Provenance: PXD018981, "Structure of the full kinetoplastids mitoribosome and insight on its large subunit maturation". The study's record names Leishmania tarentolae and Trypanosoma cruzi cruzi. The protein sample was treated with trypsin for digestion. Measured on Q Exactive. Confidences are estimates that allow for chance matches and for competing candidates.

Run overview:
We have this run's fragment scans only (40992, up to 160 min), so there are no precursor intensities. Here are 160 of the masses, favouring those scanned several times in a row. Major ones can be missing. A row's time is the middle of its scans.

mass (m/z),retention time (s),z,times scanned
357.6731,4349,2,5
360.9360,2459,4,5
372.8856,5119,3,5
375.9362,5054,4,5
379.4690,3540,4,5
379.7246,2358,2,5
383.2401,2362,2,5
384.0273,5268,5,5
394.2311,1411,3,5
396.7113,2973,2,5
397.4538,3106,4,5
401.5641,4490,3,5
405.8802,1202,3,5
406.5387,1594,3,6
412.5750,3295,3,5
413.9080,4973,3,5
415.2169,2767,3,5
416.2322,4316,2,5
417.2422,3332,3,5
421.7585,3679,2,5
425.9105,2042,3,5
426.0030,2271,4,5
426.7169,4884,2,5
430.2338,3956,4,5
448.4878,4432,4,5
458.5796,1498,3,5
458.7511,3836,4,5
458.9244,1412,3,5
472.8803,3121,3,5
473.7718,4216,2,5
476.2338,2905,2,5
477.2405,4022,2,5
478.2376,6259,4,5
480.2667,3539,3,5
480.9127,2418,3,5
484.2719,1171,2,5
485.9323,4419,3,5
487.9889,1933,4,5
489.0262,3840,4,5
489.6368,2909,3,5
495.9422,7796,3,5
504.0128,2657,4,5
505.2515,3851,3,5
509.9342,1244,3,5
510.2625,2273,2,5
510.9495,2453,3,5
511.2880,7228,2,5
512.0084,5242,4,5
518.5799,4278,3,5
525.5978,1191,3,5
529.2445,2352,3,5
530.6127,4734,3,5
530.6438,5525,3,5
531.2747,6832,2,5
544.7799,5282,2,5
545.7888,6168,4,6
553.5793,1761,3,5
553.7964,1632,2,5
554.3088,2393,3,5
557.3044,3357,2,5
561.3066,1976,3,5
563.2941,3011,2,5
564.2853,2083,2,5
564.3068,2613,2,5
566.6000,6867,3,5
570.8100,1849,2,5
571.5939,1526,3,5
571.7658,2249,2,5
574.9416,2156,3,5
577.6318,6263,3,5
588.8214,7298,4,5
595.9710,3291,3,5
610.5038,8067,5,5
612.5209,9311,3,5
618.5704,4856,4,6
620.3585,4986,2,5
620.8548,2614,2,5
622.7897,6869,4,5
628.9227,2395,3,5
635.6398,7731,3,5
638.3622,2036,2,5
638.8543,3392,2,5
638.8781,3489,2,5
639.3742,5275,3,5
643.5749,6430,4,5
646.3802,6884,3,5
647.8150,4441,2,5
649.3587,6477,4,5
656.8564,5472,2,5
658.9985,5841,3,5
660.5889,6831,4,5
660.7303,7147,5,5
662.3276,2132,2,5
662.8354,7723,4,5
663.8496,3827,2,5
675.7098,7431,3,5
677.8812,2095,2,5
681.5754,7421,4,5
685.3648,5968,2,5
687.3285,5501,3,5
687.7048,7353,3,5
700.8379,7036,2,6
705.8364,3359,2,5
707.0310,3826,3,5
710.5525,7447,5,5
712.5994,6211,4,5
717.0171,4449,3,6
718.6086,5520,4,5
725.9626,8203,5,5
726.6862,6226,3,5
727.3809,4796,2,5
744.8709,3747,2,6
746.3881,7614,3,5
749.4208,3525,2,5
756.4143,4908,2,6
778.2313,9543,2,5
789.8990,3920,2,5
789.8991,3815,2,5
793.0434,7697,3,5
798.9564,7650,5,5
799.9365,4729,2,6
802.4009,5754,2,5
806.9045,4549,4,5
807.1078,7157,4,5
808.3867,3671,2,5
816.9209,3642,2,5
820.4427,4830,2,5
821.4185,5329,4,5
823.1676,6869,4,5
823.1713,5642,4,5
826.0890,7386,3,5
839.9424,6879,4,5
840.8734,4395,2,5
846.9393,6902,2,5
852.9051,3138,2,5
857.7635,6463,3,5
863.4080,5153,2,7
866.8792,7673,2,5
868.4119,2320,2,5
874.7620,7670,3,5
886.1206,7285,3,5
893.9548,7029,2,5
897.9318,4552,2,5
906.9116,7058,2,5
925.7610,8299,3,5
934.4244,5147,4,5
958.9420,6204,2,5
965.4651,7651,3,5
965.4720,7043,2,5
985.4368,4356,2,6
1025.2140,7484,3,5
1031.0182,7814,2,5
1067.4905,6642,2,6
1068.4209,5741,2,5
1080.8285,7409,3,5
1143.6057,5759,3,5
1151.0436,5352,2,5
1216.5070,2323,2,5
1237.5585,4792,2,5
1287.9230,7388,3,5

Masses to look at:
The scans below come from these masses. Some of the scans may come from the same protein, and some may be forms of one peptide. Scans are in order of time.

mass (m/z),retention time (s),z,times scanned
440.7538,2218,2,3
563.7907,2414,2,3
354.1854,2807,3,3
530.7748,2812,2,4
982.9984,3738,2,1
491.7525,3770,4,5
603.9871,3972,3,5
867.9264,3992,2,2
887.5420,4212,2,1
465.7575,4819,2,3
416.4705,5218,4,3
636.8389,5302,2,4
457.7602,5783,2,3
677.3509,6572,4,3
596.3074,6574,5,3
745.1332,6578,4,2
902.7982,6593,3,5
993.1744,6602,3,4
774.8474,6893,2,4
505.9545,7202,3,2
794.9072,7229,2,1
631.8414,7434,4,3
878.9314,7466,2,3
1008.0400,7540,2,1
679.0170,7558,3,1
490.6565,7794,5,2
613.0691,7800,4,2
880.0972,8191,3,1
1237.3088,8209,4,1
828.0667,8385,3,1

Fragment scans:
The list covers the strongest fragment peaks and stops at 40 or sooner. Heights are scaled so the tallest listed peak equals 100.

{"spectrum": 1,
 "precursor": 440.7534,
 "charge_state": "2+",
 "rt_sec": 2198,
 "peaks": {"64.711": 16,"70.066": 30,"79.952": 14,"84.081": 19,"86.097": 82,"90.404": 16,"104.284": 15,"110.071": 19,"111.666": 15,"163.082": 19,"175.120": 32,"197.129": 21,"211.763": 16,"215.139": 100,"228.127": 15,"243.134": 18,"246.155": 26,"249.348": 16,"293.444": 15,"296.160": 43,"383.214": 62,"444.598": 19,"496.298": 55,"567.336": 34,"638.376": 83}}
Potential peptides:
1. ELAALHAR (confidence 99%)
Matched peaks:
ion	m/z
immonium L/I	86.097
immonium H	110.071
y1	175.120
a2	215.139
b2	243.134
y2	246.155
b3-H2O	296.160
y3	383.214
y4	496.298
y5	567.336
y6	638.376

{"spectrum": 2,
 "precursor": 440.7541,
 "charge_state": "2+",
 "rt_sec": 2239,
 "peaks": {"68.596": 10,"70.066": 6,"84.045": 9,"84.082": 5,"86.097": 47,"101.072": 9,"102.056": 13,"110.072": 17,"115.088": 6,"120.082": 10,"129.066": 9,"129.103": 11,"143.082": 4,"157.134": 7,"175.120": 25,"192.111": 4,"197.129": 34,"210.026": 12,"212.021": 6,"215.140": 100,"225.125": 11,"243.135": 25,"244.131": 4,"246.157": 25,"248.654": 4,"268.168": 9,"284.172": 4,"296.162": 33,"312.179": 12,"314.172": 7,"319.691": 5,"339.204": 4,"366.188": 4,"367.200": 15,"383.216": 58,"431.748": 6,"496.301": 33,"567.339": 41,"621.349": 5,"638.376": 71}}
Same precursor as scan 1. Shared peaks include that scan's b2, y1, y2, y3, y4, y5 and y6.
Potential peptides:
1. ELAALHAR (confidence 99%)
Matched peaks:
ion	m/z
immonium E-H2O	84.045
immonium L/I	86.097
a1	102.056
immonium H	110.072
int. AA-CO	115.088
int. AA	143.082
y1	175.120
a2	215.140
b2-H2O	225.125
b2	243.135
y2	246.157
y4^2	248.654
y5^2	284.172
b3-H2O	296.162
b3	314.172
y6^2	319.691
y3-NH3	366.188
b4-H2O	367.200
y3	383.216
precursor-H2O^2	431.748
y4	496.301
y5	567.339
y6-NH3	621.349
y6	638.376

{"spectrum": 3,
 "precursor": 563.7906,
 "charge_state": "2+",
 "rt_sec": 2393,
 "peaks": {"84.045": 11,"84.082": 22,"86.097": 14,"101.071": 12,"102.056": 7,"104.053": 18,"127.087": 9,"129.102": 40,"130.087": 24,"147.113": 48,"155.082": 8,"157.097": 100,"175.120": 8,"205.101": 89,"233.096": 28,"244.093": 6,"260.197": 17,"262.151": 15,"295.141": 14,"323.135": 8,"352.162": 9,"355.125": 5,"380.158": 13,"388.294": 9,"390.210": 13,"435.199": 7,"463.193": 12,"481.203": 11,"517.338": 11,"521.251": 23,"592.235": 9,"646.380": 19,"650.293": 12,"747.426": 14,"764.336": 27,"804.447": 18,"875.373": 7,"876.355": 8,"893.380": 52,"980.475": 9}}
Potential peptides:
1. (-17.03)-QGGPGTEEKLK (confidence 99%)
Matched peaks:
ion	m/z
a1	84.045
immonium K-NH3	84.082
immonium L/I	86.097
immonium Q	101.071
immonium E	102.056
y1-H2O	129.102
y1-NH3	130.087
y1	147.113
y2	260.197
a4	295.141
b4	323.135
a5	352.162
b5	380.158
y3	388.294
b6-H2O	463.193
b6	481.203
y4	517.338
b7-H2O	592.235
y5	646.380
y6	747.426
y7	804.447
b10	980.475
Apparently also in the isolation window: TMENEMQSR [z=2] - y1 175.120, b2 233.096, y2 262.151, y3 390.210, y4 521.251, y5 650.293, y6 764.336, y7 893.380

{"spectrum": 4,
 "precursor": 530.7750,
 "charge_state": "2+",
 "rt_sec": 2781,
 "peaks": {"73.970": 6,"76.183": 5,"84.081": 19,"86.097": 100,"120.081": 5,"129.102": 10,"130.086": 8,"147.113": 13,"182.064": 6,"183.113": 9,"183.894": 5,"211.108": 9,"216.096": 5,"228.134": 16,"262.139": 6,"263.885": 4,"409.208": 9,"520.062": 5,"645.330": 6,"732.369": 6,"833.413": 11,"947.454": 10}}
Potential peptides:
1. LNTSHVFDK (confidence 99%)
Matched peaks:
ion	m/z
immonium K-NH3	84.081
immonium L/I	86.097
immonium F	120.081
y1-H2O	129.102
y1-NH3	130.086
y1	147.113
b2-NH3	211.108
int. NT	216.096
b2	228.134
y2	262.139
y3	409.208
y5	645.330
y6	732.369
y7	833.413
y8	947.454

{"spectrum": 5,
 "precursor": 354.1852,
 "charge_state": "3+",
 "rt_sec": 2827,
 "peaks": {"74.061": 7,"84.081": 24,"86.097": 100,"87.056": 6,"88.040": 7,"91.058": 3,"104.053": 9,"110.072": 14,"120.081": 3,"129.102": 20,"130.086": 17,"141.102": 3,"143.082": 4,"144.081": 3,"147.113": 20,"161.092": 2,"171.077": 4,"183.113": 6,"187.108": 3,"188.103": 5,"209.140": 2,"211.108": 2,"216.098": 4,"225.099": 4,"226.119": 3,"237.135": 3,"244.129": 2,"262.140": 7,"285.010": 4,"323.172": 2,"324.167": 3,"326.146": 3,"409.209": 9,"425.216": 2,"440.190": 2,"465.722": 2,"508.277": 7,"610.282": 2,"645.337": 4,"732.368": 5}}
The same neutral mass as scan 4, at another charge. Recurring here: scan 4's y1, y2, y3, y5 and y6.
Potential peptides:
1. LNTSHVFDK (confidence 99%)
Matched peaks:
ion	m/z
y1^2	74.061
immonium K-NH3	84.081
immonium L/I	86.097
immonium N	87.056
immonium D	88.040
immonium H	110.072
immonium F	120.081
y1-H2O	129.102
y1-NH3	130.086
y1	147.113
int. NT-CO	188.103
int. HV-CO	209.140
b2-NH3	211.108
int. NT	216.098
int. SH	225.099
int. HV	237.135
y2-H2O	244.129
y2	262.140
y5^2	323.172
int. SHV	324.167
int. TSH	326.146
y3	409.209
int. TSHV	425.216
int. NTSH	440.190
y8-NH3^2	465.722
y4	508.277
y5	645.337
y6	732.368

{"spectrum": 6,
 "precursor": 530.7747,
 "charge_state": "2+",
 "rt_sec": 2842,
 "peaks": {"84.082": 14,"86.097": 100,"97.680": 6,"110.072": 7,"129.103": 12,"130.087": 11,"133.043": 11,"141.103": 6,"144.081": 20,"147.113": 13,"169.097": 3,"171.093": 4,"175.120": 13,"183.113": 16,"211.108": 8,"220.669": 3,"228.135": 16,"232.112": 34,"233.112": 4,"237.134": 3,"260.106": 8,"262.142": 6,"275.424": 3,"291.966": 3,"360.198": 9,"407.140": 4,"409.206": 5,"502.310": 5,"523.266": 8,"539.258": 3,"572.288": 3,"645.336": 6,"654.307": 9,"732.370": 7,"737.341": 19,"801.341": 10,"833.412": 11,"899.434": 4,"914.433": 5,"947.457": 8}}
Same precursor as scan 4. The peaks in common include scan 4's b2, y1, y2, y3, y5, y6, y7 and y8.
Potential peptides:
1. LNTSHVFDK (confidence 99%)
Matched peaks:
ion	m/z
immonium K-NH3	84.082
immonium L/I	86.097
immonium H	110.072
y1-H2O	129.103
y1-NH3	130.087
y1	147.113
b2-NH3	211.108
b2	228.135
int. HV	237.134
y2	262.142
y3	409.206
y5	645.336
y6	732.370
y7	833.412
b8	914.433
y8	947.457
Apparently also in the isolation window: C(+57.02)VM(+15.99)MYGGAR [z=2] - y1 175.120, b2 260.106, y4 360.198, b3 407.140, y5 523.266, y6 654.307, y7 801.341

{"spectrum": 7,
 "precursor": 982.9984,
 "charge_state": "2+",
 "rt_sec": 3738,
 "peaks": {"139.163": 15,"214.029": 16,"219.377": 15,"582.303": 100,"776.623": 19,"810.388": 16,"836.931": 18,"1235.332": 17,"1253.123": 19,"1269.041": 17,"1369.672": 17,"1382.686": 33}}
Potential peptides:
1. TKVHEGLGTSEKDPYFR isolated at M+1 (confidence 60%)
Matched peaks:
ion	m/z
y4	582.303
y12	1369.672
b13	1382.686

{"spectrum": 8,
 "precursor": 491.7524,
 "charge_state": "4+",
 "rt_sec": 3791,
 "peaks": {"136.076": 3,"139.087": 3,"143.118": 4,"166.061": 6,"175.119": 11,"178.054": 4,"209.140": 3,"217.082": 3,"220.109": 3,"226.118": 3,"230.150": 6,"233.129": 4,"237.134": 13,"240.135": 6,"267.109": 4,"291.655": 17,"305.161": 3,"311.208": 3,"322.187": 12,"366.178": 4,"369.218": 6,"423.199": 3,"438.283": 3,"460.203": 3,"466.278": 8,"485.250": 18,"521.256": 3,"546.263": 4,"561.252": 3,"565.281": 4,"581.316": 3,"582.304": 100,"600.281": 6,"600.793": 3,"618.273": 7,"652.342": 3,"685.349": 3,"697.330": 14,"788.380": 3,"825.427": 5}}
Potential peptides:
1. TKVHEGLGTSEKDPYFR (confidence 99%)
Matched peaks:
ion	m/z
immonium Y	136.076
y1	175.119
int. VH-CO	209.140
int. SE	217.082
b2	230.150
int. VH	237.134
int. HE	267.109
y4^2	291.655
y2-NH3	305.161
b3-H2O	311.208
y2	322.187
int. VHE	366.178
int. VHEG	423.199
a4	438.283
int. SEKD	460.203
b4	466.278
y3	485.250
y8^2	521.256
y4-NH3	565.281
y4	582.304
b6	652.342
y5	697.330
y6	825.427

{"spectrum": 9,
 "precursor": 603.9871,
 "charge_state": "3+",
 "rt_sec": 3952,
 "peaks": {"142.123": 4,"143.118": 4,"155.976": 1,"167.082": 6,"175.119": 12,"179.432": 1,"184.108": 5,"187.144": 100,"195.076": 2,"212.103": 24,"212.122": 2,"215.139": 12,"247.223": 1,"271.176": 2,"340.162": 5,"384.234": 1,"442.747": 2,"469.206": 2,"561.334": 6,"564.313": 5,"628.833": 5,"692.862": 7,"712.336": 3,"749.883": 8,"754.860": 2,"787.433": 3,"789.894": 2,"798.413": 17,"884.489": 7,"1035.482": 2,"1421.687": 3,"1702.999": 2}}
Potential peptides:
1. TLPNQESRPPESSVLR (confidence 99%)
Matched peaks:
ion	m/z
y1	175.119
int. PN-CO	184.108
a2	187.144
int. PN	212.103
b2	215.139
y2-NH3	271.176
int. PNQ	340.162
y8^2	442.747
int. PNQE	469.206
y5	561.334
y10^2	564.313
y11^2	628.833
y12^2	692.862
b13^2	712.336
y13^2	749.883
y7	787.433
y14-NH3^2	789.894
y14^2	798.413
y8	884.489

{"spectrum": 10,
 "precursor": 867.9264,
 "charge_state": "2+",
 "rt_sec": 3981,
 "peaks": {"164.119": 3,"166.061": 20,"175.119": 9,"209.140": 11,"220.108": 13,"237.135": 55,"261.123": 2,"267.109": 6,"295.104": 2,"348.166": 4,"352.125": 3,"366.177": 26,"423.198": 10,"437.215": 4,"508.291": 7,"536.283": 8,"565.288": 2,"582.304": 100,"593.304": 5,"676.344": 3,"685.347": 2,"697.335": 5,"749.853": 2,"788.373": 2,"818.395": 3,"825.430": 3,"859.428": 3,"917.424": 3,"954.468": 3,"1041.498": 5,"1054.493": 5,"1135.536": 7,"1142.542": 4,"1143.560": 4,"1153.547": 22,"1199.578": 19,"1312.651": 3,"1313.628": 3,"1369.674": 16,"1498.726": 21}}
Compared with scan 8, the neutral mass is about 229.14 Da lighter. Recurring here: scan 8's y1, y4, y5 and y6. Moved by the same mass: scan 8's b4 to 237.135 (b2 here), b6 to 423.198 (b4 here).
Potential peptides:
1. VHEGLGTSEKDPYFR (confidence 99%)
Matched peaks:
ion	m/z
y1	175.119
a2	209.140
b2	237.135
int. PY	261.123
int. HE	267.109
b3-H2O	348.166
b3	366.177
b4	423.198
int. HEGL	437.215
a5	508.291
b5	536.283
y4	582.304
b6	593.304
b7-H2O	676.344
y12^2	685.347
y5	697.335
y13^2	749.853
y14^2	818.395
y6	825.430
y7	954.468
y8	1041.498
b11-H2O	1135.536
y9	1142.542
b11	1153.547
y10	1199.578
y11	1312.651
y12	1369.674
y13	1498.726

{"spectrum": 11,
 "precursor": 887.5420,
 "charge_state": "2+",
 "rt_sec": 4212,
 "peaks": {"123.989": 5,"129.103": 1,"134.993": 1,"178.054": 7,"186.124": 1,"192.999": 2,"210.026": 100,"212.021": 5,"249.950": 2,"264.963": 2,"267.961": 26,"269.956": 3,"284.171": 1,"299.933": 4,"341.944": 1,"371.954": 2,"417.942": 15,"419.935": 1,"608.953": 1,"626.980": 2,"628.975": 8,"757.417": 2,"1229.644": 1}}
Potential peptides: none found

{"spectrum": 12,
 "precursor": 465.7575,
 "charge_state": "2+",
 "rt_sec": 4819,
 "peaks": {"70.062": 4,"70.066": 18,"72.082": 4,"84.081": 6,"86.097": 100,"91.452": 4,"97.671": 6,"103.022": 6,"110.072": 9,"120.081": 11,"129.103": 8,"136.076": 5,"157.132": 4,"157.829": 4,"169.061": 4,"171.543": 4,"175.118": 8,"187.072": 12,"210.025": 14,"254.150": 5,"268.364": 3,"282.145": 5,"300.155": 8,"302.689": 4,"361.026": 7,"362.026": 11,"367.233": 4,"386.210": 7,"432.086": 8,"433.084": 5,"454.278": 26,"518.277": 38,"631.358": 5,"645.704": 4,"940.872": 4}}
Potential peptides:
1. EGLLPM(+15.99)VR (confidence 95%)
Matched peaks:
ion	m/z
immonium P	70.066
immonium V	72.082
immonium L/I	86.097
b2-H2O	169.061
y1	175.118
b2	187.072
b3-H2O	282.145
b3	300.155
y4-CH4SO	454.278
y4	518.277
y5	631.358

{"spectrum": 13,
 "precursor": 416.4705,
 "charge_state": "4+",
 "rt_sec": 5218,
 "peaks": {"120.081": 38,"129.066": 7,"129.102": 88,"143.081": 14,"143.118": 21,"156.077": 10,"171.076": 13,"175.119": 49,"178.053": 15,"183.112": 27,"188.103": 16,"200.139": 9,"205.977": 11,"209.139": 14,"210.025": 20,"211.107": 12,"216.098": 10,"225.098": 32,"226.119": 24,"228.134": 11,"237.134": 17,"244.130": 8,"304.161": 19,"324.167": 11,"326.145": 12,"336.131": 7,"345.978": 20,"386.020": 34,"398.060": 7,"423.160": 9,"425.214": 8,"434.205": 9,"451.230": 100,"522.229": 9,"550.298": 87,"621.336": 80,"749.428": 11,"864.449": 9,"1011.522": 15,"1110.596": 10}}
Relative to scan 4, this peptide measures about 602.32 Da heavier. The peaks in common include that scan's b2. Shifted by that mass: scan 4's y1 to 749.428 (y6 here), y2 to 864.449 (y7 here), y3 to 1011.522 (y8 here).
Potential peptides:
1. LNTSHVFDKAVFER (confidence 99%)
Matched peaks:
ion	m/z
immonium F	120.081
y1	175.119
int. NT-CO	188.103
a2	200.139
int. HV-CO	209.139
b2-NH3	211.107
int. NT	216.098
int. SH	225.098
y3^2	226.119
b2	228.134
int. HV	237.134
int. DK	244.130
y2	304.161
int. SHV	324.167
int. TSH	326.145
int. TSHV	425.214
y3-NH3	434.205
y3	451.230
y4	550.298
y5	621.336
y6	749.428
y7	864.449
y8	1011.522
y9	1110.596

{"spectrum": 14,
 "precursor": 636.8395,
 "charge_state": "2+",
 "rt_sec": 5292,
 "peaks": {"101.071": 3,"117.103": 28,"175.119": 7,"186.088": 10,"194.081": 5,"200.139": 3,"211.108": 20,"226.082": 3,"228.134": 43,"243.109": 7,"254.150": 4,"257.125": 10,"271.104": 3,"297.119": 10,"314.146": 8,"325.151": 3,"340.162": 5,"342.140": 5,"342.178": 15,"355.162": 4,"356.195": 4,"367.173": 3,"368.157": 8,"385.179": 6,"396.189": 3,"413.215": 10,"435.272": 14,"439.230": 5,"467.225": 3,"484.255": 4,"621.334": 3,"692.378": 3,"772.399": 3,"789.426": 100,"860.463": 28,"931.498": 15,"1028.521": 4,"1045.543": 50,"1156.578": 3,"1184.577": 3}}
Potential peptides:
1. VQNAAPAADLFR (confidence 99%)
Matched peaks:
ion	m/z
immonium Q	101.071
y1	175.119
int. NA	186.088
a2	200.139
b2-NH3	211.108
b2	228.134
int. QN	243.109
int. NAA	257.125
int. QNA	314.146
b3-NH3	325.151
b3	342.178
int. PAAD	355.162
b4-NH3	396.189
b4	413.215
y3	435.272
b5-NH3	467.225
b5	484.255
y5	621.334
y6	692.378
y7-NH3	772.399
y7	789.426
y8	860.463
y9	931.498
y10-NH3	1028.521
y10	1045.543
y11-NH3	1156.578

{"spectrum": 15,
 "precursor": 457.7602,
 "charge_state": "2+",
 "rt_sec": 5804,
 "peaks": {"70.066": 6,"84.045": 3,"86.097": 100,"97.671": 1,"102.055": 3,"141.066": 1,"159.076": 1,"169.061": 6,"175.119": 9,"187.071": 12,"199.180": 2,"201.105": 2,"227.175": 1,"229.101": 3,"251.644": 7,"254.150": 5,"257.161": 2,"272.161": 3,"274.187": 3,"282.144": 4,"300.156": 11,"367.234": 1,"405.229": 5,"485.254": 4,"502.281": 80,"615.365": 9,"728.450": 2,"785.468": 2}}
Compared with scan 12, this peptide measures about 15.99 Da lighter. The peaks in common include that scan's b2, b3 and y1. Shifted by that mass: scan 12's y4 to 502.281, y5 to 615.365.
Potential peptides:
1. EGLLPMVR (confidence 99%)
Matched peaks:
ion	m/z
immonium P	70.066
immonium E-H2O	84.045
immonium L/I	86.097
a1	102.055
a2	159.076
b2-H2O	169.061
y1	175.119
b2	187.071
int. LL-CO	199.180
int. PM-CO	201.105
int. LL	227.175
int. PM	229.101
y4^2	251.644
y2-NH3	257.161
a3	272.161
y2	274.187
b3-H2O	282.144
b3	300.156
y3	405.229
y4-NH3	485.254
y4	502.281
y5	615.365
y6	728.450
y7	785.468

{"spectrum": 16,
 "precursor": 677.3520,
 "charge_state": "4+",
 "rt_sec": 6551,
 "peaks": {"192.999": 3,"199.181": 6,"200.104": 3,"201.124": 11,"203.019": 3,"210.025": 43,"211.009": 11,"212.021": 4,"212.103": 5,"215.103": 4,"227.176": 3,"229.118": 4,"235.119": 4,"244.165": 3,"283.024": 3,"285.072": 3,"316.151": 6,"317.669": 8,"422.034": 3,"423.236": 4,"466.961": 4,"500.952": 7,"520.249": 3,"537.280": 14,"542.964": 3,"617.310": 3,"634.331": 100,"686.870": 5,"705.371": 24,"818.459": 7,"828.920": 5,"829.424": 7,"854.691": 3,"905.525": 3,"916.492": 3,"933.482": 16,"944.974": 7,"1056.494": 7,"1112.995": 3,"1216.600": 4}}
Potential peptides:
1. ILGSHGAGLVNHQSMATVDIAPNFTR (confidence 90%)
Matched peaks:
ion	m/z
a2	199.181
int. TV	201.124
int. PN	212.103
int. VD	215.103
b2	227.176
int. DI	229.118
int. TVD	316.151
y5^2	317.669
y3	423.236
y4-NH3	520.249
y4	537.280
y5-NH3	617.310
y5	634.331
y6	705.371
y7	818.459
b17-H2O^2	828.920
b17-H2O^2 M+1	829.424
b10	905.525
y8	933.482
b19^2	944.974

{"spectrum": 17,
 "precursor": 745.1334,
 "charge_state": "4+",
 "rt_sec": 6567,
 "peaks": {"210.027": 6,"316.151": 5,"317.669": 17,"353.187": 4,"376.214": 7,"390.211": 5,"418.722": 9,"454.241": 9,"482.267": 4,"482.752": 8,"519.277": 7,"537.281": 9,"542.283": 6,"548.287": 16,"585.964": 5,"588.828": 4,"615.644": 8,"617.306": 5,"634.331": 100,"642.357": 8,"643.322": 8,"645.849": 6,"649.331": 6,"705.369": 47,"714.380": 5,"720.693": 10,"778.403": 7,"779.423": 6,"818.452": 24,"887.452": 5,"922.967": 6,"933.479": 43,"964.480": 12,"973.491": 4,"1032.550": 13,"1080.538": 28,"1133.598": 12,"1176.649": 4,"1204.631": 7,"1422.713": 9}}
Relative to scan 16, the neutral mass is about 271.13 Da heavier. Shared peaks include scan 16's y4, y5, y5^2, y6, y7 and y8. Moved by the same mass, divided by the ion's charge: that scan's b10 to 1176.649 (b12 here), b19^2 to 1080.538 (b21^2 here).
Potential peptides:
1. DRILGSHGAGLVNHQSMATVDIAPNFTR (confidence 99%)
Matched peaks:
ion	m/z
int. TVD	316.151
y5^2	317.669
y6^2	353.187
b7^2	390.211
b8^2	418.722
b9^2	454.241
b10^2	482.752
b15^3	519.277
y4	537.281
b16^3	548.287
b12^2	588.828
b18^3	615.644
y5-NH3	617.306
y5	634.331
b6	642.357
b13^2	645.849
b19^3	649.331
y6	705.369
b14^2	714.380
b21^3	720.693
b15^2	778.403
b7	779.423
y7	818.452
b17^2	887.452
b18^2	922.967
y8	933.479
b19^2	973.491
y9	1032.550
b21^2	1080.538
y10	1133.598
b12	1176.649
y11	1204.631
y13	1422.713

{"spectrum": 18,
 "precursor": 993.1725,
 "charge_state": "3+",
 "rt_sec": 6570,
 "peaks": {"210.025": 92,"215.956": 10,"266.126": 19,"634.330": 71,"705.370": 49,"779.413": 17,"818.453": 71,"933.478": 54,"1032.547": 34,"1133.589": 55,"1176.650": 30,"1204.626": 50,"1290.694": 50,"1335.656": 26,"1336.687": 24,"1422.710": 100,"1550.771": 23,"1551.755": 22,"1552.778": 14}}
The same neutral mass as scan 17, at another charge and at about the same time. Recurring here: scan 17's y5, y6, y7, y8, y9, y10, y11 and y13.
Potential peptides:
1. DRILGSHGAGLVNHQSMATVDIAPNFTR (confidence 90%)
Matched peaks:
ion	m/z
int. HQ	266.126
y5	634.330
y6	705.370
b7	779.413
y7	818.453
y8	933.478
y9	1032.547
y10	1133.589
b12	1176.650
y11	1204.626
b13	1290.694
y12	1335.656
y13	1422.710
y14	1550.771

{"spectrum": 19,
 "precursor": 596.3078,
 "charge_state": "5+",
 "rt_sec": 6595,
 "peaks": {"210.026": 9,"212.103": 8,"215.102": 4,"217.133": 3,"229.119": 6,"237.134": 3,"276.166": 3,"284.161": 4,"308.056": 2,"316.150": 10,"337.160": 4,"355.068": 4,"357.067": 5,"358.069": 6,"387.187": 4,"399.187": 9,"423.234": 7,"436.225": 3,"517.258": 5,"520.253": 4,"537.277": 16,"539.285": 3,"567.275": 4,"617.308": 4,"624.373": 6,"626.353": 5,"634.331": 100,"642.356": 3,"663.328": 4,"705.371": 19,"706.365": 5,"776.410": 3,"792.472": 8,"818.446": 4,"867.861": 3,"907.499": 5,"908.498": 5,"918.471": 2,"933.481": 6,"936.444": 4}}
The same neutral mass as scan 17, at another charge and at about the same time. The peaks in common include that scan's b6, y4, y5, y6, y7 and y8.
Potential peptides:
1. DRILGSHGAGLVNHQSMATVDIAPNFTR (confidence 90%)
Matched peaks:
ion	m/z
int. PN	212.103
int. VD	215.102
int. DI	229.119
y2	276.166
int. TVD	316.150
int. ATVD	387.187
y3	423.234
y4-NH3	520.253
y4	537.277
b11^2	539.285
y5-NH3	617.308
y5	634.331
b6	642.356
y6	705.371
y7	818.446
y8	933.481

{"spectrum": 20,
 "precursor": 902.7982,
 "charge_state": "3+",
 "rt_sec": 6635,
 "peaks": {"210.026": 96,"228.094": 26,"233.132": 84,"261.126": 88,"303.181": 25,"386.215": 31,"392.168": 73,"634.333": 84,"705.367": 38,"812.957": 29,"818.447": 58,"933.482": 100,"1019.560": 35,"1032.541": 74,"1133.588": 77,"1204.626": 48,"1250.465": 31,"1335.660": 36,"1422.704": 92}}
The same neutral mass as scan 16, in a different charge state. Shared peaks include that scan's y5, y6, y7 and y8.
Potential peptides:
1. ILGSHGAGLVNHQSMATVDIAPNFTR (confidence 90%)
Matched peaks:
ion	m/z
y5	634.333
y6	705.367
y7	818.447
y8	933.482
b11	1019.560
y9	1032.541
y10	1133.588
y11	1204.626
y12	1335.660
y13	1422.704

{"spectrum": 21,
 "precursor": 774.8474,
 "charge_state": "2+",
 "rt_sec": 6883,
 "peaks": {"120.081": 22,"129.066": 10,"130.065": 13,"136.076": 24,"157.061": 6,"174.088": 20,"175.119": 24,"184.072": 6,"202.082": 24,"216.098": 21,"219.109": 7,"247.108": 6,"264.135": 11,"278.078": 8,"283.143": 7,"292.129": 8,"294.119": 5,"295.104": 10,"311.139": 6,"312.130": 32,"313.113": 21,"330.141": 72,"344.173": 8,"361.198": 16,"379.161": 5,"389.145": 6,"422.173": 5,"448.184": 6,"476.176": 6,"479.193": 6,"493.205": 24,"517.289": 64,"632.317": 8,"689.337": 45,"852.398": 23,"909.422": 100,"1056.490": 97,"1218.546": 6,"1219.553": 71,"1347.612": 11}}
Potential peptides:
1. NSQYFGYGDGVWR (confidence 99%)
Matched peaks:
ion	m/z
immonium F	120.081
immonium Y	136.076
a2	174.088
y1	175.119
b2-H2O	184.072
b2	202.082
int. SQ	216.098
int. QY-CO	264.135
int. YF-CO	283.143
int. QY	292.129
int. YF	311.139
b3-H2O	312.130
b3-NH3	313.113
b3	330.141
y2-NH3	344.173
y2	361.198
int. SQY	379.161
b4-NH3	476.176
b4	493.205
y4	517.289
y5	632.317
y6	689.337
y7	852.398
y8	909.422
y9	1056.490
y10	1219.553
y11	1347.612

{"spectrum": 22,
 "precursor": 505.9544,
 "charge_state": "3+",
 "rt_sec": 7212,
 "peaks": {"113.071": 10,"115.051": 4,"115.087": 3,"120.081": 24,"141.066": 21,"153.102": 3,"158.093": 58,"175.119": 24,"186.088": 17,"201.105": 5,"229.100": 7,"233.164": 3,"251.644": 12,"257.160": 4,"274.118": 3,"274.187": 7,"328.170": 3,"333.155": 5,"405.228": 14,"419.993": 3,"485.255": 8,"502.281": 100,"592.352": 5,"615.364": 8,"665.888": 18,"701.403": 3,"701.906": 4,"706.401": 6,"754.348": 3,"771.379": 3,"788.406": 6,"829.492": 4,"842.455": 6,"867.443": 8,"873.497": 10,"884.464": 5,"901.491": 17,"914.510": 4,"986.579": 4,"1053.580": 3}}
Relative to scan 15, this peptide measures about 601.34 Da heavier. Shared peaks include that scan's y1, y2, y3, y4, y4^2 and y5. Moved by the same mass: that scan's b2 to 788.406 (b7 here), b3 to 901.491 (b8 here).
Potential peptides:
1. NAFLREGLLPMVR (confidence 99%)
Matched peaks:
ion	m/z
immonium F	120.081
a2	158.093
y1	175.119
b2	186.088
int. PM-CO	201.105
int. PM	229.100
y4^2	251.644
y2-NH3	257.160
y2	274.187
int. PMV	328.170
b3	333.155
y3	405.228
y4-NH3	485.255
y4	502.281
y10^2	592.352
y5	615.364
y11^2	665.888
y12^2	701.403
y12^2 M+1	701.906
b7-NH3	771.379
b7	788.406
a8	873.497
b8-NH3	884.464
b8	901.491
y8	914.510
y9-NH3	1053.580

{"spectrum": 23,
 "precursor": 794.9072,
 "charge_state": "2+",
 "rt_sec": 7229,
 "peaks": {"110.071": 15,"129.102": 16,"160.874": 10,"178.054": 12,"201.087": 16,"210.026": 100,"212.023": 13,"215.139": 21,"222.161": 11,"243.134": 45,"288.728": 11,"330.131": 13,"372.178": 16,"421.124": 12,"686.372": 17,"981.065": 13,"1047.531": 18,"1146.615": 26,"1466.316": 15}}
Potential peptides:
1. IEEAVDVFPEELAK (confidence 90%)
Matched peaks:
ion	m/z
y1-H2O	129.102
a2	215.139
b2	243.134
int. EEA	330.131
b3	372.178
y6	686.372
y9	1047.531
y10	1146.615

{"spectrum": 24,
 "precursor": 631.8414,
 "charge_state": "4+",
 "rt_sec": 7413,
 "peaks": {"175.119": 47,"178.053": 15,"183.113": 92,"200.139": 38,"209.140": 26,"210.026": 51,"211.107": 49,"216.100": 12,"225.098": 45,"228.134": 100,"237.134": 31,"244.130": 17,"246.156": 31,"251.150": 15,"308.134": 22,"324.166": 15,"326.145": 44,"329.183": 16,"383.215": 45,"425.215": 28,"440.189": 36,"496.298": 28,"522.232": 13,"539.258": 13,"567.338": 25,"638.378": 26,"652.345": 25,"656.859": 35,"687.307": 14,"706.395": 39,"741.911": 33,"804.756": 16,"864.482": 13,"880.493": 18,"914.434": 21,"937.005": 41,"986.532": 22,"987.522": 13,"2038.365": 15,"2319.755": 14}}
Compared with scan 13, this peptide measures about 861.48 Da heavier. Recurring here: that scan's b2 and y1. Moved by the same mass, divided by the ion's charge: scan 13's y3^2 to 656.859 (y11^2 here).
Potential peptides:
1. LNTSHVFDKAVFERELAALHAR (confidence 99%)
Matched peaks:
ion	m/z
y1	175.119
a2	200.139
int. HV-CO	209.140
b2-NH3	211.107
int. SH	225.098
b2	228.134
int. HV	237.134
int. DK	244.130
y2	246.156
int. LH	251.150
int. TSH-H2O	308.134
int. SHV	324.166
int. TSH	326.145
b3	329.183
y3	383.215
int. TSHV	425.215
int. NTSH	440.189
y4	496.298
y5	567.338
y6	638.378
b6	652.345
y11^2	656.859
y12^2	706.395
y13^2	741.911
y8	880.493
b8	914.434
y16^2	937.005
y17^2	986.532

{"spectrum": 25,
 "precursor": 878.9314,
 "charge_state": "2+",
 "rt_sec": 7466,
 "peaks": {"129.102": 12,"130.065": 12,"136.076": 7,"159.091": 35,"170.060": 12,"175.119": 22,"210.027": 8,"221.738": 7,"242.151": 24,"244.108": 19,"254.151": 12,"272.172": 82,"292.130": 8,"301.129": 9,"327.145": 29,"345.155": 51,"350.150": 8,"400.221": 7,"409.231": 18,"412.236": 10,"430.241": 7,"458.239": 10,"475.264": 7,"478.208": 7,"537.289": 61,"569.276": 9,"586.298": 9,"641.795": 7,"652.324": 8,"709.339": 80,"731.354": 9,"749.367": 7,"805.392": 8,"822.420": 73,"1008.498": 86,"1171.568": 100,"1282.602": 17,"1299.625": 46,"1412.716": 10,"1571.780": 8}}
Potential peptides:
1. WGTLQYWLGDQHPR (confidence 99%)
Matched peaks:
ion	m/z
immonium Y	136.076
immonium W	159.091
y1	175.119
int. LQ	242.151
b2	244.108
y2	272.172
int. QY	292.130
b3-H2O	327.145
b3	345.155
int. YW	350.150
int. GTLQ	400.221
y3	409.231
b4	458.239
int. QYW	478.208
y4	537.289
b5-NH3	569.276
b5	586.298
y5	652.324
y6	709.339
b6-H2O	731.354
b6	749.367
y7-NH3	805.392
y7	822.420
y8	1008.498
y9	1171.568
y10-NH3	1282.602
y10	1299.625
y11	1412.716

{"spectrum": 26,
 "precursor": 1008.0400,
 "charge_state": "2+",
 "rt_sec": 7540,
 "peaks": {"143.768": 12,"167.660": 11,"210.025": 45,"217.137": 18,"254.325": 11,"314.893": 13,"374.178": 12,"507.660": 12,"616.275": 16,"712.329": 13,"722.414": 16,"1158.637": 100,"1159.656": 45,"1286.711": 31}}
Potential peptides:
1. MIEQNIQPLPETYVALR (confidence 90%)
Matched peaks:
ion	m/z
a2	217.137
b3	374.178
b5	616.275
b6-NH3	712.329
y6	722.414
y10	1158.637
y11	1286.711

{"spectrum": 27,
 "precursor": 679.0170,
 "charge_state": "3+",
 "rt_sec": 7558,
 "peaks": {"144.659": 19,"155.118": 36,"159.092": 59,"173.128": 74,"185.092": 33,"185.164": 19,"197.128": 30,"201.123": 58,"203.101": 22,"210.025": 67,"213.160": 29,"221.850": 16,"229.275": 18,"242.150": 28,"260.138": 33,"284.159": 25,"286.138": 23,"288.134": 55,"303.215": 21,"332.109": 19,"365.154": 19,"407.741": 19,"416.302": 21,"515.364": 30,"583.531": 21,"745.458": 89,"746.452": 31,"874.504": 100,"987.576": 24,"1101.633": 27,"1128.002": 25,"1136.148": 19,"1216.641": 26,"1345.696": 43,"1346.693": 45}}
Potential peptides:
1. LSTTTWEDNIETEVLRK (confidence 99%)
Matched peaks:
ion	m/z
immonium W	159.092
a2	173.128
int. TT-H2O	185.092
int. VL-CO	185.164
b2	201.123
int. TT	203.101
int. VL	213.160
int. TW-CO	260.138
b3-H2O	284.159
int. TW	288.134
y2	303.215
y3	416.302
y4	515.364
y6	745.458
y7	874.504
y8	987.576
y9	1101.633
y10	1216.641
y11	1345.696
y11 M+1	1346.693

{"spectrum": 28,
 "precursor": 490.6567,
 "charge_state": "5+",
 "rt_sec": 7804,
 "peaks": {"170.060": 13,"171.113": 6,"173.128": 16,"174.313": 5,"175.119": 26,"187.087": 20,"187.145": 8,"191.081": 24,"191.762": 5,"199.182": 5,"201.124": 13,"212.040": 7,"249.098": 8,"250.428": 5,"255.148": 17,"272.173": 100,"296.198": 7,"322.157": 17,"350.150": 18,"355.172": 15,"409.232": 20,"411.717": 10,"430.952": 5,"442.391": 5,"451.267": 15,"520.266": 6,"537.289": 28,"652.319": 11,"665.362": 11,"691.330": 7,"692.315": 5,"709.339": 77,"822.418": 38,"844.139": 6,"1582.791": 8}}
Relative to scan 25, this peptide measures about 692.40 Da heavier. The peaks in common include scan 25's y1, y2, y3, y4, y5, y6 and y7.
Potential peptides:
1. ISLHNKWGTLQYWLGDQHPR (confidence 90%)
Matched peaks:
ion	m/z
int. LG	171.113
a2	173.128
y1	175.119
b2	201.124
y2-NH3	255.148
y2	272.173
b3-H2O	296.198
int. YW-CO	322.157
int. YW	350.150
y6^2	355.172
y3	409.232
y7^2	411.717
b4	451.267
y4-NH3	520.266
y4	537.289
y5	652.319
y6-H2O	691.330
y6-NH3	692.315
y6	709.339
y7	822.418

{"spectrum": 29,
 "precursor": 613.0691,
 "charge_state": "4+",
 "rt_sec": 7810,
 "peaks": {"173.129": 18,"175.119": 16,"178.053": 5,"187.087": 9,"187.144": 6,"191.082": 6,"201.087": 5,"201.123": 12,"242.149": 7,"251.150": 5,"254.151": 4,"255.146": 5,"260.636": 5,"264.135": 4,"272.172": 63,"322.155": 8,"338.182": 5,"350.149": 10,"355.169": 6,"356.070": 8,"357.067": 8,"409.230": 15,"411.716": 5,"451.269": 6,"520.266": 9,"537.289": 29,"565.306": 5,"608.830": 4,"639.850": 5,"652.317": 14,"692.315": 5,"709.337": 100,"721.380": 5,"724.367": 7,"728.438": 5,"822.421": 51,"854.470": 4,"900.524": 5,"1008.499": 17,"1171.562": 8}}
The same neutral mass as scan 28, in a different charge state and at about the same time. Shared peaks include that scan's y2, y3, y4, y5, y6, y6^2, y7 and y7^2.
Potential peptides:
1. ISLHNKWGTLQYWLGDQHPR (confidence 99%)
Matched peaks:
ion	m/z
a2	173.129
y1	175.119
b2	201.123
int. LQ	242.149
int. LH	251.150
y2-NH3	255.146
y4-NH3^2	260.636
y2	272.172
int. YW-CO	322.155
int. SLH	338.182
int. YW	350.149
y6^2	355.169
y3	409.230
y7^2	411.716
b4	451.269
y4-NH3	520.266
y4	537.289
b5	565.306
b11^2	639.850
y5	652.317
y6-NH3	692.315
y6	709.337
b12^2	721.380
y7	822.421
y8	1008.499
y9	1171.562

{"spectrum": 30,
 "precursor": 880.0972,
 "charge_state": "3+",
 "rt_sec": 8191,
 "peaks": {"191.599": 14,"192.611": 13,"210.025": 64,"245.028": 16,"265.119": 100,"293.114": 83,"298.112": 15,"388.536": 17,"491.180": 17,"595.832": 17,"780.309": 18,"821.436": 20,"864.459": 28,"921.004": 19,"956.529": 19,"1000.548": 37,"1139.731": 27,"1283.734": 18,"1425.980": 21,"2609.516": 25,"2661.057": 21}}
Potential peptides:
1. YETDMSALSPC(+57.02)EDGILALEVLRR (confidence 60%)
Matched peaks:
ion	m/z
a2	265.119
b2	293.114
b4-H2O	491.180
y15^2	864.459
y16^2	921.004
y17^2	956.529
y10	1139.731

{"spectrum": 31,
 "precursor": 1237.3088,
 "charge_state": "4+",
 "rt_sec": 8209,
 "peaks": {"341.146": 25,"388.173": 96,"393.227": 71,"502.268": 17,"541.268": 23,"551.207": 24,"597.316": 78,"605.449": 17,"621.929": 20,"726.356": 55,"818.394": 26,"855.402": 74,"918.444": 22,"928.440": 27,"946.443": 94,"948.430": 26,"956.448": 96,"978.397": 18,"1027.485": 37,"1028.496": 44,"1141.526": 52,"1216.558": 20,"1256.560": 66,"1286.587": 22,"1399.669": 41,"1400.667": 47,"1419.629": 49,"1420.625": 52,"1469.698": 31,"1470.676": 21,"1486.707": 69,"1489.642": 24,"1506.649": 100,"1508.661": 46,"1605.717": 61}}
Potential peptides: unassigned

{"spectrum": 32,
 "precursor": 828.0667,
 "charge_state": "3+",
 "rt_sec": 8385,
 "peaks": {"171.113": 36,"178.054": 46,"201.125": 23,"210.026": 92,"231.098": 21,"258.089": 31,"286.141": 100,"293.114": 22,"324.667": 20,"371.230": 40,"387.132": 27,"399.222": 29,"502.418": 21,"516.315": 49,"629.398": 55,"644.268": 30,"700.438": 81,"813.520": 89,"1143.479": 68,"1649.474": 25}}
Potential peptides:
1. YETDMSALSPC(+57.02)EDGILALEVLR (confidence 60%)
Matched peaks:
ion	m/z
int. DGI	286.141
b2	293.114
int. PC(+57.02)E	387.132
int. DGIL	399.222
y4	516.315
y5	629.398
y6	700.438
y7	813.520

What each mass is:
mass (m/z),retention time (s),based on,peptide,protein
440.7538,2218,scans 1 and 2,ELAALHAR,Uncharacterized protein (A0A640KK59)
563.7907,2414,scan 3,(-17.03)-QGGPGTEEKLK,Uncharacterized protein (A0A640KK59)
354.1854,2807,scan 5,LNTSHVFDK,Uncharacterized protein (A0A640KK59)
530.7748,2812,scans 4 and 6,LNTSHVFDK,Uncharacterized protein (A0A640KK59)
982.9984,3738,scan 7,TKVHEGLGTSEKDPYFR isolated at M+1 (uncertain),"Uncharacterized protein (A0A640KK59), if the peptide is right"
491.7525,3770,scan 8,TKVHEGLGTSEKDPYFR,Uncharacterized protein (A0A640KK59)
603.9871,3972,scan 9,TLPNQESRPPESSVLR,Uncharacterized protein (A0A640KK59)
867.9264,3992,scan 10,VHEGLGTSEKDPYFR,Uncharacterized protein (A0A640KK59)
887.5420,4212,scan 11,unlabelled,-
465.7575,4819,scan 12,EGLLPM(+15.99)VR,Uncharacterized protein (A0A640KK59)
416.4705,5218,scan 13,LNTSHVFDKAVFER,Uncharacterized protein (A0A640KK59)
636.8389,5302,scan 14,VQNAAPAADLFR,Uncharacterized protein (A0A640KK59)
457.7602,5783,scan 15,EGLLPMVR,Uncharacterized protein (A0A640KK59)
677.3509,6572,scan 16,ILGSHGAGLVNHQSMATVDIAPNFTR,Uncharacterized protein (A0A640KK59)
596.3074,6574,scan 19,DRILGSHGAGLVNHQSMATVDIAPNFTR,Uncharacterized protein (A0A640KK59)
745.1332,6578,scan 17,DRILGSHGAGLVNHQSMATVDIAPNFTR,Uncharacterized protein (A0A640KK59)
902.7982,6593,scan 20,ILGSHGAGLVNHQSMATVDIAPNFTR,Uncharacterized protein (A0A640KK59)
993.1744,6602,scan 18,DRILGSHGAGLVNHQSMATVDIAPNFTR,Uncharacterized protein (A0A640KK59)
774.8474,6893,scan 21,NSQYFGYGDGVWR,Uncharacterized protein (A0A640KK59)
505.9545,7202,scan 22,NAFLREGLLPMVR,Uncharacterized protein (A0A640KK59)
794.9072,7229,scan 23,IEEAVDVFPEELAK,Uncharacterized protein (A0A640KIB6)
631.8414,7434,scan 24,LNTSHVFDKAVFERELAALHAR,Uncharacterized protein (A0A640KK59)
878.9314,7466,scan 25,WGTLQYWLGDQHPR,Uncharacterized protein (A0A640KK59)
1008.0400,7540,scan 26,MIEQNIQPLPETYVALR,Uncharacterized protein (A0A640KIB6)
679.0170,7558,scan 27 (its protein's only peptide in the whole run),LSTTTWEDNIETEVLRK,Uncharacterized protein (A0A640L1X1) (rests on one peptide)
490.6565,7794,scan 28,ISLHNKWGTLQYWLGDQHPR,Uncharacterized protein (A0A640KK59)
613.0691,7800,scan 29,ISLHNKWGTLQYWLGDQHPR,Uncharacterized protein (A0A640KK59)
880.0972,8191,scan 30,YETDMSALSPC(+57.02)EDGILALEVLRR (uncertain),"Uncharacterized protein (A0A640KK59), if the peptide is right"
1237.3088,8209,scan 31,unlabelled,-
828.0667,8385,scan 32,YETDMSALSPC(+57.02)EDGILALEVLR (uncertain),"Uncharacterized protein (A0A640KK59), if the peptide is right"

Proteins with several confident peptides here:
- Scans 1, 2, 3, 4, 5, 6, 8, 9, 10, 12, 13, 14, 15, 16, 17, 18, 19, 20, 21, 22, 24, 25, 28 and 29: 16 peptides of Uncharacterized protein (LtaPh_2706400, A0A640KK59). These scans cover residues 39-111, 124-143, 181-191, 204-225 and 255-280 of its 891 residues. Scans 7, 30 and 32 may belong here too.
- Scans 23 and 26: 2 peptides of Uncharacterized protein (LtaPh_2315100, A0A640KIB6). These scans cover residues 128-144 and 162-175 of its 806 residues.